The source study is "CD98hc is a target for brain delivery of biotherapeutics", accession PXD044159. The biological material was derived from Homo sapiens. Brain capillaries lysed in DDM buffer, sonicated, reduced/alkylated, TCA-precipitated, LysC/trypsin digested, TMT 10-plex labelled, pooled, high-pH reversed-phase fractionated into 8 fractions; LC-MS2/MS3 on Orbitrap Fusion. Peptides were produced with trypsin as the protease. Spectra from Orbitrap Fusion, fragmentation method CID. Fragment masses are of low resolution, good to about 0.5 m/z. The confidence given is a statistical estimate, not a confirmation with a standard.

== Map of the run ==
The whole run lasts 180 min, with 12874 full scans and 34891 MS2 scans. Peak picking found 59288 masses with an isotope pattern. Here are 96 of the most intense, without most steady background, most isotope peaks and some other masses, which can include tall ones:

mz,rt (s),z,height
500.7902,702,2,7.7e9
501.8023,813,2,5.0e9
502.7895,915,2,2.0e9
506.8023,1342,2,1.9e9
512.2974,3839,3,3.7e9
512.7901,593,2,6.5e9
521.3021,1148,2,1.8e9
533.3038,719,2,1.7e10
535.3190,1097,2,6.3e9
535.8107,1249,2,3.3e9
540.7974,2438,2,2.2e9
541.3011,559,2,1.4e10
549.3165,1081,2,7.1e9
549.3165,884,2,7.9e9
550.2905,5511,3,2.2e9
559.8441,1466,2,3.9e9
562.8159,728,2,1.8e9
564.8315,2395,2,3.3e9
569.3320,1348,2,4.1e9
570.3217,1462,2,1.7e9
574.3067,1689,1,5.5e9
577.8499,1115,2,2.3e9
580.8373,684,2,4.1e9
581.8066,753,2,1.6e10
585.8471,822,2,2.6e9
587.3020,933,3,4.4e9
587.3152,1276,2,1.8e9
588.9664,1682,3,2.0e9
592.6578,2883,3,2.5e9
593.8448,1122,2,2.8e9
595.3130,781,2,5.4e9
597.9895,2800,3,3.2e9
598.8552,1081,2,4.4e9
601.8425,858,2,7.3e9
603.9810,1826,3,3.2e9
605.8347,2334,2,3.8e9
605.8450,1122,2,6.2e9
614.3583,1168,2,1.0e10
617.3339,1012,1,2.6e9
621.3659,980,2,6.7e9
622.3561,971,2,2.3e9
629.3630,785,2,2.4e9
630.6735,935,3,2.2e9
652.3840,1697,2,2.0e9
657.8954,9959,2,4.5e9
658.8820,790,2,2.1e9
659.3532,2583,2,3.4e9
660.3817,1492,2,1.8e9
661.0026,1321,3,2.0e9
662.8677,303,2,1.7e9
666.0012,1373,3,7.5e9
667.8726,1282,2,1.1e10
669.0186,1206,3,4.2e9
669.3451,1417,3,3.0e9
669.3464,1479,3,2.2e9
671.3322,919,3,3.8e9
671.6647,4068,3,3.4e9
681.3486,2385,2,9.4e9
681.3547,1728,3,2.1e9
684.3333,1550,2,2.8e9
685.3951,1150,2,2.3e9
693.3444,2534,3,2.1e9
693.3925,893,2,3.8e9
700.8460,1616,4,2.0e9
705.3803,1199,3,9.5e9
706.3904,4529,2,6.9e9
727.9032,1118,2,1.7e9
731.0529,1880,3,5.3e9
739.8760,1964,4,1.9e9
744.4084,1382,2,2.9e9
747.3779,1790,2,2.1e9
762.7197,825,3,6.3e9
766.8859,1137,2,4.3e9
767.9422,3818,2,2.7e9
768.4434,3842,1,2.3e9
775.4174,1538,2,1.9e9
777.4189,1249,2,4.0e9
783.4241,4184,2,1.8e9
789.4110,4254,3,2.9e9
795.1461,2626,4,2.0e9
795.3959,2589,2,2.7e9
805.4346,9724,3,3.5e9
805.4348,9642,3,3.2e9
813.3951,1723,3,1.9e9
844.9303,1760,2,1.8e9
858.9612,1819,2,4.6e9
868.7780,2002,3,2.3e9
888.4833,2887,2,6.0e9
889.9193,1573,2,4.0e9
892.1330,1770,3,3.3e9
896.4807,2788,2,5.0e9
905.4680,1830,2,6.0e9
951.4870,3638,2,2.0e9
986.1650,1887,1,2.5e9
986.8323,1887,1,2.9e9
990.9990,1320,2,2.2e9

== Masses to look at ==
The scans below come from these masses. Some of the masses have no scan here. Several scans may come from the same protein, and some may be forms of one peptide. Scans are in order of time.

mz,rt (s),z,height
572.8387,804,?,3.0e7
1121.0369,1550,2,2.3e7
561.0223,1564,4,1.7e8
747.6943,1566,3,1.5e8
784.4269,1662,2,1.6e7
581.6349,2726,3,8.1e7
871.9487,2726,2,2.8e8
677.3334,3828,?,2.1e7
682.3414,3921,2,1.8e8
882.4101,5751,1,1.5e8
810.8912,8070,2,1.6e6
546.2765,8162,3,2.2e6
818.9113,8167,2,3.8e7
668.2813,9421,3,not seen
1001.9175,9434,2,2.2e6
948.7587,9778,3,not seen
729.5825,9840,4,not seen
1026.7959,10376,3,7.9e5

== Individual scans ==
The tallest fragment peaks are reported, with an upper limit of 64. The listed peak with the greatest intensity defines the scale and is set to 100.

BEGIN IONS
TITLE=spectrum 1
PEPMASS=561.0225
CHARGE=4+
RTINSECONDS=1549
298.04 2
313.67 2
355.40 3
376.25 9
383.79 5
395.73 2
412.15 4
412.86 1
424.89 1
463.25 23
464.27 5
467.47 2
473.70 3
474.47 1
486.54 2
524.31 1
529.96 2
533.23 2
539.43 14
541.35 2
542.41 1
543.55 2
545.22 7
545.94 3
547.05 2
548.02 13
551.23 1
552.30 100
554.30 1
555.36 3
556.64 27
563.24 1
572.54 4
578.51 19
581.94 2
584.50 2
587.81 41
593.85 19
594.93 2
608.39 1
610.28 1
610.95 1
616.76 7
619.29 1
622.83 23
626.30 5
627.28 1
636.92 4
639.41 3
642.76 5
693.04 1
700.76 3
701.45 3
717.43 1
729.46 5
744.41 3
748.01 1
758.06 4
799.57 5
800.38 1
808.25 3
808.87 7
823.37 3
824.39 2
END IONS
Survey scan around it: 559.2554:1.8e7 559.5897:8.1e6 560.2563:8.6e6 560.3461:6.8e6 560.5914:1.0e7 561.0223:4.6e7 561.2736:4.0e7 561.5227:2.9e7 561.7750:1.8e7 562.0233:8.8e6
Fragment ions: y1+ 376.25; y2+ 463.25; y2+ M+1 464.27; b9++ 473.70; b15+++ 539.43; b5-H2O+ 545.22; b10++ 555.36; prec-H2O++++ 556.64; b16-H2O+++ 587.81; b16+++ 593.85; b17+++ 622.83; y3+ 626.30; y3+ M+1 627.28; b11++ 636.92; b12++ 700.76; b13++ 729.46; y6-H2O+ 823.37; y6-H2O+ M+1 824.39
Proposed peptide: C[Carbamidomethyl]HAGHLNGVYYQGGTYSK[TMT6plex]
Conf.: 0.99

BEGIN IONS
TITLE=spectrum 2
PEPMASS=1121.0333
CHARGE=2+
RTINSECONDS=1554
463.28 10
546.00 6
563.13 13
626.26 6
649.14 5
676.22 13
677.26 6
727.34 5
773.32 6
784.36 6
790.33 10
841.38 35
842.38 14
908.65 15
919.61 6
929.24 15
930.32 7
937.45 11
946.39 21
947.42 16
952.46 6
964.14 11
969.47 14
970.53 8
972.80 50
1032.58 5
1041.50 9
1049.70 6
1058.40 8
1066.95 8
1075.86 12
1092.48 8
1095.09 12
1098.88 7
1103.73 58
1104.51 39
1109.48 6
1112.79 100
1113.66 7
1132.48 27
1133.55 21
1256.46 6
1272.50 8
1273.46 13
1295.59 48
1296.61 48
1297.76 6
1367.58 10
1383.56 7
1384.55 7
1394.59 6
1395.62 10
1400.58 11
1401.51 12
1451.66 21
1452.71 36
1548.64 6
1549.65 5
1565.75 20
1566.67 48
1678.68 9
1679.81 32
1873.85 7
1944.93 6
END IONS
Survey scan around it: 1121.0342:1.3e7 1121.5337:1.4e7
Fragment ions: y2+ 463.28; b5+ 563.13; y3+ 626.26; b6+ 676.22; b6+ M+1 677.26; y4+ 727.34; b7-NH3+ 773.32; y5+ 784.36; b7+ 790.33; y6+ 841.38; y6+ M+1 842.38; y14++ 908.65; b9-NH3+ 929.24; b9-NH3+ M+1 930.32; y15++ 937.45; b9+ 946.39; b9+ M+1 947.42; y7-NH3+ 952.46; y7+ 969.47; y7+ M+1 970.53; y16++ 972.80; y17++ 1041.50; b10-NH3+ 1092.48; b10+ 1109.48; prec-NH3++ 1112.79; y8+ 1132.48; y8+ M+1 1133.55; b11+ 1272.50; y9+ 1295.59; y9+ M+1 1296.61; b12-NH3+ 1383.56; b12-NH3+ M+1 1384.55; y10+ 1394.59; b12+ 1400.58; b12+ M+1 1401.51; y11+ 1451.66; y12-NH3+ 1548.64; y12-NH3+ M+1 1549.65; y12+ 1565.75; y13+ 1678.68
Proposed peptide: C[Carbamidomethyl]HAGHLNGVYYQGGTYSK[TMT6plex]
Conf.: 0.99

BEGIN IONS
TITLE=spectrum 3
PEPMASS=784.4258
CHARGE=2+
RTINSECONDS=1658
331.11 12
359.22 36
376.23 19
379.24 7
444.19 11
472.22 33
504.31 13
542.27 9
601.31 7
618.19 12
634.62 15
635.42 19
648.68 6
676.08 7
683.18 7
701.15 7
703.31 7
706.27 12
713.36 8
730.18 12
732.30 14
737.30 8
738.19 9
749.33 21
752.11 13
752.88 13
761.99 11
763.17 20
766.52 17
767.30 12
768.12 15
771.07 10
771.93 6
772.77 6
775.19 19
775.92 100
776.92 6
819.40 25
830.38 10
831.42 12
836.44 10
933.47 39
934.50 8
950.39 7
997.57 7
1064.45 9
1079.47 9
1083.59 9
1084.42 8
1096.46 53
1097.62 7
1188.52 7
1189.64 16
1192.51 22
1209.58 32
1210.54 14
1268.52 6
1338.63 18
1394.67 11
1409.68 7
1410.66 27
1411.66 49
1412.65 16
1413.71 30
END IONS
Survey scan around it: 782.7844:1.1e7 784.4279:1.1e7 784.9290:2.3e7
Fragment ions: a1+ 331.11; b1+ 359.22; y1+ 376.23; a2+ 444.19; b2+ 472.22; y2+ 504.31; y3-NH3+ 601.31; y3+ 618.19; b3+ 635.42; y4+ or b4-NH3+ 732.30; b4+ 749.33; prec-H2O++ 775.92; y5+ 819.40; b5+ 836.44; y6+ 933.47; y6+ M+1 934.50; b6+ 950.39; b7+ 1064.45; y7-NH3+ 1079.47; y7+ 1096.46; y7+ M+1 1097.62; b8+ 1192.51; y8+ 1209.58; y8+ M+1 1210.54
Proposed peptide: [TMT6plex]-EIYNSNNQK[TMT6plex]
Conf.: 0.99

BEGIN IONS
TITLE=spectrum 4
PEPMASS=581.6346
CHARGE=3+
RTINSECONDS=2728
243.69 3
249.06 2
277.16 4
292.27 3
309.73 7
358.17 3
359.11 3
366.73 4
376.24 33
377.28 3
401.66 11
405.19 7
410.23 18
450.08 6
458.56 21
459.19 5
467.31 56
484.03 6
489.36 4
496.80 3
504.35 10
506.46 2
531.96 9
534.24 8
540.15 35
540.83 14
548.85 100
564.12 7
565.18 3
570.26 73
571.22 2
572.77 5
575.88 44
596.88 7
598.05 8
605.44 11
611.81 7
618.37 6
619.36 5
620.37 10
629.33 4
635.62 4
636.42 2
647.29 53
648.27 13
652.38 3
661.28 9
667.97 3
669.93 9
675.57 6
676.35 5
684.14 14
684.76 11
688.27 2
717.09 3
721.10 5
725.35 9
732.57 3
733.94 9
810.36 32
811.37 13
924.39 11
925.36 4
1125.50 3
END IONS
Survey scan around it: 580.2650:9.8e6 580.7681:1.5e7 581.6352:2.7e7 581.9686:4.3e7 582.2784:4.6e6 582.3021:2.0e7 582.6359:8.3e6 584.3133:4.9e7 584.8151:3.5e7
Relative to scan 3, this peptide measures about 175.04 Da heavier. Recurring here: scan 3's y1+, y2+ and y3+. Moved by the same mass: that scan's b1+ to 534.24 (b4+ here), b2+ to 647.29 (b5+ here), b3+ to 810.36 (b6+ here), b4+ to 924.39 (b7+ here), b6+ to 1125.50 (b9+ here).
Fragment ions: a2+ 249.06; b2+ 277.16; y3++ 309.73; y4++ 366.73; y1+ 376.24; y1+ M+1 377.28; b3+ 405.19; y5++ 410.23; y6++ 467.31; y2+ 504.35; b4+ 534.24; y7++ 548.85; prec-H2O+++ 575.88; y8++ 605.44; y3+ 618.37; b10++ 620.37; b5-H2O+ 629.33; b5+ 647.29; b5+ M+1 648.27; y9-NH3++ or y9-H2O++ 661.28; y9++ 669.93; b11++ 684.14; y10-NH3++ or y10-H2O++ 725.35; y10++ 733.94; b6+ 810.36; b6+ M+1 811.37; b7+ 924.39; b7+ M+1 925.36; b9+ 1125.50
Proposed peptide: YLQEIYNSNNQK[TMT6plex]
Conf.: 0.99

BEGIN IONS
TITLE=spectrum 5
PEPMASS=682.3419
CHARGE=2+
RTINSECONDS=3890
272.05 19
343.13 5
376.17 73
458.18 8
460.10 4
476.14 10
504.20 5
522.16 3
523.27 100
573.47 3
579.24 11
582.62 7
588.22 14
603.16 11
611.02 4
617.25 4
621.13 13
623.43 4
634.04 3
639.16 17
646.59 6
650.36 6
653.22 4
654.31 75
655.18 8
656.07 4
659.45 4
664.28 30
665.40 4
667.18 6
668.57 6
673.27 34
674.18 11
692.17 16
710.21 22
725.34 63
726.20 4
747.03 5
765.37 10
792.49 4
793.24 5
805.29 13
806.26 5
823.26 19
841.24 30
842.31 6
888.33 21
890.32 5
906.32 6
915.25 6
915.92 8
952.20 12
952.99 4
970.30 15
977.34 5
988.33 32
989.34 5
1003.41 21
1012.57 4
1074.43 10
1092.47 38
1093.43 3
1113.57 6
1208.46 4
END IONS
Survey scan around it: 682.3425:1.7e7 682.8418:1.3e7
Fragment ions: b3-H2O+ 272.05; b4-H2O+ 343.13; y1+ 376.17; b5-H2O+ 458.18; b5+ 476.14; y2+ 523.27; y8-H2O++ 579.24; y8++ 588.22; b6-H2O+ 621.13; b6+ 639.16; y3+ 654.31; y3+ M+1 655.18; prec-H2O++ 673.27; b7-H2O+ 692.17; b7+ 710.21; y4+ 725.34; y4+ M+1 726.20; b8-H2O+ 823.26; b8+ 841.24; b8+ M+1 842.31; y5+ 888.33; b9-H2O+ 970.30; b9+ 988.33; b9+ M+1 989.34; y6+ 1003.41; y7+ 1074.43
Proposed peptide: TSTADYAMFK[TMT6plex]
Conf.: 0.99

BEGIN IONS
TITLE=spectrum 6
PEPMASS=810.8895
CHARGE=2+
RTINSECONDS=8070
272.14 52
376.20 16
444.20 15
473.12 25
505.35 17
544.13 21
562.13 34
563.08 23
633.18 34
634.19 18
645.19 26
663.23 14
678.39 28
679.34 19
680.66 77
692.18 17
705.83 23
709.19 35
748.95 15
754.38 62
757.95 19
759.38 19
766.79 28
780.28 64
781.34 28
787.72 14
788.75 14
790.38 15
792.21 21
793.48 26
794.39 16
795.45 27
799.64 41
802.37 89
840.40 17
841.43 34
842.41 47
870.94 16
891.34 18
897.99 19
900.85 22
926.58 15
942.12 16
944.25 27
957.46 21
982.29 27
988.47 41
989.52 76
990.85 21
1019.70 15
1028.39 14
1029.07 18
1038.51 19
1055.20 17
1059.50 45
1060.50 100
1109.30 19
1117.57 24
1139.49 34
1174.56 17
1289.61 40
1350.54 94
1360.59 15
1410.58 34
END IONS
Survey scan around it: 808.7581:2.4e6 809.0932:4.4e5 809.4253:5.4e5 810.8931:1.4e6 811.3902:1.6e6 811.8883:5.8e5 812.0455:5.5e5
Fragment ions: b2+ 444.20; y7-H2O+ 544.13; y7+ 562.13; y8+ 633.18; y8+ M+1 634.19; b4+ 678.39; y9+ 780.28; y9+ M+1 781.34; b5+ 841.43; b6+ 988.47; b7+ 1059.50
Proposed peptide: [TMT6plex]-LTYAYFAGGDAGDA
Conf.: 0.85

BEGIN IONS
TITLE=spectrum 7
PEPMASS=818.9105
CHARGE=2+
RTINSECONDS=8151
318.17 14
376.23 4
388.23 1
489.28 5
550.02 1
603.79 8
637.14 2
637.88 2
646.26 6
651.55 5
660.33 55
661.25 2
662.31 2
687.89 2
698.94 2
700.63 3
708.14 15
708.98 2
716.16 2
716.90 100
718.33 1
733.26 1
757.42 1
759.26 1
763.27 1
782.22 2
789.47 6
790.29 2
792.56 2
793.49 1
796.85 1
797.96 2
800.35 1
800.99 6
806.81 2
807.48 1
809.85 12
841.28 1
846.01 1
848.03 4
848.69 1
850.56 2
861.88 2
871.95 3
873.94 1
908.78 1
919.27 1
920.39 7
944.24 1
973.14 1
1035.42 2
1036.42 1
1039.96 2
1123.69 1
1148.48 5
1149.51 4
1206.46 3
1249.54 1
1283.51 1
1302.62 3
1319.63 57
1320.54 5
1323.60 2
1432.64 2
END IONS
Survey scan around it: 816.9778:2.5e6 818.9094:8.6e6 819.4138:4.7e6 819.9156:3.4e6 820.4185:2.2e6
Fragment ions: y2+ 318.17; b3+ 489.28; prec-H2O++ 809.85; b8+ 1035.42; b8+ M+1 1036.42; y10+ 1148.48; b9+ 1149.51; b10+ 1206.46; b11-NH3+ 1302.62; b11+ 1319.63; b11+ M+1 1320.54; b12+ 1432.64
Proposed peptide: [TMT6plex]-ASTPNGYDNGIIW
Conf.: 0.99

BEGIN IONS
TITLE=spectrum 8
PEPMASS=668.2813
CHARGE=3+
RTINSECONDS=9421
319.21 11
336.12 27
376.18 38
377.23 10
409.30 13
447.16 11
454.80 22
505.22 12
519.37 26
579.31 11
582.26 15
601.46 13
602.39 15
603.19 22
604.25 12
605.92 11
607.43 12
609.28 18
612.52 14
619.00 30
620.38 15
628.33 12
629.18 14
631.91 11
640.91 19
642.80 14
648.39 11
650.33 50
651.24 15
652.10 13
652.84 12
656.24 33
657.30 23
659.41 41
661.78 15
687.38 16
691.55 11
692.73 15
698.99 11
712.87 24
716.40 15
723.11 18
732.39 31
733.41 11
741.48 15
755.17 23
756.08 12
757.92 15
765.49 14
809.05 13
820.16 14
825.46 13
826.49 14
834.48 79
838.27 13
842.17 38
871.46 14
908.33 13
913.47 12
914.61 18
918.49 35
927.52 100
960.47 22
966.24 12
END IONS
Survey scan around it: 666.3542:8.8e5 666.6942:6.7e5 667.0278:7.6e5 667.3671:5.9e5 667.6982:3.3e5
Fragment ions: y2+ 336.12; b7++ 519.37; y4+ 579.31; b9++ 640.91; b4-H2O+ 659.41; b11++ 712.87; y6+ 723.11; b12-H2O++ 732.39; b12++ 741.48; b13++ 834.48; y7+ 838.27; b6+ 908.33; b14-H2O++ 918.49; b14++ 927.52; y8+ 966.24
Proposed peptide: [TMT6plex]-FEGNC[Carbamidomethyl]AEQDGSGWWM
Conf.: 0.90

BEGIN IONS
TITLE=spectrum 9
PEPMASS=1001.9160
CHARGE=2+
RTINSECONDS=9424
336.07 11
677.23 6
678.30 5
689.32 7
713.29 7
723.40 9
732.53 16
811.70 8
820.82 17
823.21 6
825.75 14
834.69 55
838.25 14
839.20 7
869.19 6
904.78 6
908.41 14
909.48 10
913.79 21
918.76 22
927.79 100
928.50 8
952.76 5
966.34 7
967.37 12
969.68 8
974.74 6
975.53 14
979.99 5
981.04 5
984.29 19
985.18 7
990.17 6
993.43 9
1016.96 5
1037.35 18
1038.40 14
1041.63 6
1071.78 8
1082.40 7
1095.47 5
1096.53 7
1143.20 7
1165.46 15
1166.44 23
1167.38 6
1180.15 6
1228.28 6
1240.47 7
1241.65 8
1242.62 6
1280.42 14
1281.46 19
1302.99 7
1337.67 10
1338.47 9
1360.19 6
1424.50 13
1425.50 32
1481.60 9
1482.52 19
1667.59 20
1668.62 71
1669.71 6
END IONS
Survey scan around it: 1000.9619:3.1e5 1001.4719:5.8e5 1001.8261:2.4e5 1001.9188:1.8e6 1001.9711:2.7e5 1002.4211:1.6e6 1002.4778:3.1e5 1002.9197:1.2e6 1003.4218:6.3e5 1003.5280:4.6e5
Same neutral mass as scan 8, at another charge and at about the same time. Shared peaks include that scan's b6+, y2+, y6+, y7+ and y8+.
Fragment ions: y2+ 336.07; b4+ 677.23; y6+ 723.40; y7+ 838.25; y7+ M+1 839.20; b6+ 908.41; b6+ M+1 909.48; y8+ 966.34; b7+ 1037.35; b7+ M+1 1038.40; y9+ 1095.47; b8+ 1165.46; y10+ 1166.44; y10+ M+1 1167.38; b9+ 1280.42; b11+ 1424.50; b12+ 1481.60; b13+ 1667.59
Proposed peptide: [TMT6plex]-FEGNC[Carbamidomethyl]AEQDGSGWWM
Conf.: 0.99

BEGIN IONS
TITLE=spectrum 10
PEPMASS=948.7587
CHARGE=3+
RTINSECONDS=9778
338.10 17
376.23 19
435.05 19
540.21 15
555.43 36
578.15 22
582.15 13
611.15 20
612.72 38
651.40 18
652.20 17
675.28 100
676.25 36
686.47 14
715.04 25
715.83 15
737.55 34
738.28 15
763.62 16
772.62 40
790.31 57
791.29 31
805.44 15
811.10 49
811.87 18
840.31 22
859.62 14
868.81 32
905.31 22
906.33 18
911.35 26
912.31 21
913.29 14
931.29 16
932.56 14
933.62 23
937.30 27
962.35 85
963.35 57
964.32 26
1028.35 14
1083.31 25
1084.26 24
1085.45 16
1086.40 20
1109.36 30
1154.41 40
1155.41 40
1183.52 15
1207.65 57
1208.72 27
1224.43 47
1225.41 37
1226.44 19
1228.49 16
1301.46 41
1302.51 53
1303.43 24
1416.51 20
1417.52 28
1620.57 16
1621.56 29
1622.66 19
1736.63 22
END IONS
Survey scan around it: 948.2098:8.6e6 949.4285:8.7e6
Fragment ions: y4++ 338.10; y1+ 376.23; b2+ 540.21; y8++ 555.43; y3+ 578.15; b3+ 611.15; y9++ 612.72; b11++ 651.40; y4+ 675.28; y4+ M+1 676.25; y10++ 686.47; y11++ 715.04; b13++ 737.55; y12++ 772.62; y5+ 790.31; y5+ M+1 791.29; b14++ 811.10; b6+ 840.31; b15++ 868.81; y6+ 905.31; b7+ 911.35; y7+ 962.35; y7+ M+1 963.35; b18++ 1028.35; b9+ 1083.31; y8+ 1109.36; b10+ 1154.41; y9+ 1224.43; y9+ M+1 1225.41; b11+ 1301.46; b12+ 1416.51; b14+ 1620.57
Proposed peptide: [TMT6plex]-YFAGGDAGDAFDGFDFGDDPSDK[TMT6plex]
Conf.: 0.99

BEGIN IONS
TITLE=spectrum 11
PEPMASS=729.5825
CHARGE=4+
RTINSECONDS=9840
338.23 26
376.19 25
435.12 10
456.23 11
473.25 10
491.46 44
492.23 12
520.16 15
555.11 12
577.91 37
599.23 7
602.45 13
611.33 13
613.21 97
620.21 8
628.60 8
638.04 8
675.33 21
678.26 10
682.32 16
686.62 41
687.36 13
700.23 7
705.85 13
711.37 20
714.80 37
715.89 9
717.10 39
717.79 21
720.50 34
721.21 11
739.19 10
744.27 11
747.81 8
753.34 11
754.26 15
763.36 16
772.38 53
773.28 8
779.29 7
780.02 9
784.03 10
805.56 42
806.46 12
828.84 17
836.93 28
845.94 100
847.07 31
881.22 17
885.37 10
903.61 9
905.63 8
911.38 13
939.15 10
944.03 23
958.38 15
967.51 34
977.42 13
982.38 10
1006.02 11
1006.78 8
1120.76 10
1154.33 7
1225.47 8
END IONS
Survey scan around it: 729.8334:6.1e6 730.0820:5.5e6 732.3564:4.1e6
Against scan 10, this peptide measures about 71.05 Da heavier. Recurring here: that scan's y1+, y4+, y4++, y11++ and y12++. Shifted by that mass: that scan's b2+ to 611.33 (b3+ here), b3+ to 682.32 (b4+ here), b6+ to 911.38 (b7+ here), b7+ to 982.38 (b8+ here), b9+ to 1154.33 (b10+ here).
Fragment ions: y4++ 338.23; y1+ 376.19; y2-H2O+ 473.25; b10++ 577.91; b3+ 611.33; b11++ or y9++ 613.21; y4+ 675.33; b4+ 682.32; b12++ or y10++ 686.62; a5+ 711.37; y11++ 714.80; b13++ 744.27; y12++ 772.38; y13++ 845.94; y14++ 881.22; b7+ 911.38; y15++ 939.15; y16++ 967.51; b17++ 977.42; b8+ 982.38; b18++ 1006.02; b10+ 1154.33; b11+ 1225.47
Proposed peptide: [TMT6plex]-AYFAGGDAGDAFDGFDFGDDPSDK[TMT6plex]
Conf.: 0.99

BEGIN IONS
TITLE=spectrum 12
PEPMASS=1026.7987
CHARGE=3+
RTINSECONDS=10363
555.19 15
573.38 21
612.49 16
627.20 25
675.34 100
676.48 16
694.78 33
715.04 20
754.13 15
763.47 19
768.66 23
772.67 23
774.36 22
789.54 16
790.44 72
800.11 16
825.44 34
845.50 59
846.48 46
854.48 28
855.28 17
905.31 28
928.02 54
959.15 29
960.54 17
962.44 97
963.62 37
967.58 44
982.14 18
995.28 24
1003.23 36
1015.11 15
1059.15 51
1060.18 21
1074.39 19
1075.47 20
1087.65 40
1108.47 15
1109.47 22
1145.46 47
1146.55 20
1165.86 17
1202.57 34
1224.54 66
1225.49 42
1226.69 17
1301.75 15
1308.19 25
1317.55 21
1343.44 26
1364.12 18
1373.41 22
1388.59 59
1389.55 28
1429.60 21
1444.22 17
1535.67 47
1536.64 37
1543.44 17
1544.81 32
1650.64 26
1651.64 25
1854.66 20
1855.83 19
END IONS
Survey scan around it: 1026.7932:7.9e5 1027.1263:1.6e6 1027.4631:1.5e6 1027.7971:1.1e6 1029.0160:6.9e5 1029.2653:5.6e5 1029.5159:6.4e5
Relative to scan 11, this peptide measures about 163.07 Da heavier. The peaks in common include scan 11's y4+, y11++, y12++ and y16++. Shifted by that mass, divided by the ion's charge: that scan's b3+ to 774.36 (b4+ here), b7+ to 1074.39 (b8+ here), b10+ to 1317.55 (b11+ here), b11+ to 1388.59 (b12+ here), b17++ to 1059.15 (b18++ here).
Fragment ions: y8++ 555.19; b9++ 573.38; b3+ 627.20; y4+ 675.34; y4+ M+1 676.48; b12++ 694.78; y11++ 715.04; y12-H2O++ 763.47; b13++ 768.66; y12++ 772.67; b4+ 774.36; y5+ 790.44; b5+ or b15-H2O++ 845.50; b15++ 854.48; y6+ 905.31; b16++ 928.02; y7+ 962.44; y7+ M+1 963.62; y16++ 967.58; y17++ 1003.23; b18++ 1059.15; b8+ 1074.39; b19++ 1087.65; y20-H2O++ 1108.47; y8+ 1109.47; b9+ or b20++ 1145.46; b10+ or b21++ 1202.57; y9+ 1224.54; y9+ M+1 1225.49; y23++ 1308.19; b11+ 1317.55; b12+ 1388.59; b12+ M+1 1389.55; b13+ 1535.67; b13+ M+1 1536.64; b14+ 1650.64; b14+ M+1 1651.64; b16+ 1854.66; b16+ M+1 1855.83
Proposed peptide: [TMT6plex]-YAYFAGGDAGDAFDGFDFGDDPSDK[TMT6plex]
Conf.: 0.99

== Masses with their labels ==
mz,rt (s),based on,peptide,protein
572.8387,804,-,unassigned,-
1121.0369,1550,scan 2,C[Carbamidomethyl]HAGHLNGVYYQGGTYSK[TMT6plex],FGG
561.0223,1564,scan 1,C[Carbamidomethyl]HAGHLNGVYYQGGTYSK[TMT6plex],FGG
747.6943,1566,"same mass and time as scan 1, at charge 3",C[Carbamidomethyl]HAGHLNGVYYQGGTYSK[TMT6plex],FGG
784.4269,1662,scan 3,[TMT6plex]-EIYNSNNQK[TMT6plex],FGG
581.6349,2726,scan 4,YLQEIYNSNNQK[TMT6plex],FGG
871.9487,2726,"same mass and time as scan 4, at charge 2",YLQEIYNSNNQK[TMT6plex],FGG
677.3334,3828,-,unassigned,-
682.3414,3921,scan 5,TSTADYAMFK[TMT6plex],FGG
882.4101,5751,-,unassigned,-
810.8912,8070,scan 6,[TMT6plex]-LTYAYFAGGDAGDA,FGG
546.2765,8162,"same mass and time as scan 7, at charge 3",[TMT6plex]-ASTPNGYDNGIIW,FGG
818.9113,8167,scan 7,[TMT6plex]-ASTPNGYDNGIIW,FGG
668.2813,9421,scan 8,[TMT6plex]-FEGNC[Carbamidomethyl]AEQDGSGWWM,FGG
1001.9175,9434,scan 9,[TMT6plex]-FEGNC[Carbamidomethyl]AEQDGSGWWM,FGG
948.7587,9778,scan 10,[TMT6plex]-YFAGGDAGDAFDGFDFGDDPSDK[TMT6plex],FGG
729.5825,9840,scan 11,[TMT6plex]-AYFAGGDAGDAFDGFDFGDDPSDK[TMT6plex],FGG
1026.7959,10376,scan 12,[TMT6plex]-YAYFAGGDAGDAFDGFDFGDDPSDK[TMT6plex],FGG

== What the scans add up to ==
- Scans 1, 2, 3, 4, 5, 6, 7, 8, 9, 10, 11 and 12: 10 peptides of Fibrinogen gamma chain (FGG, P02679). These scans cover residues 135-146, 283-292, 302-328, 348-362 and 365-395 of its 453 residues.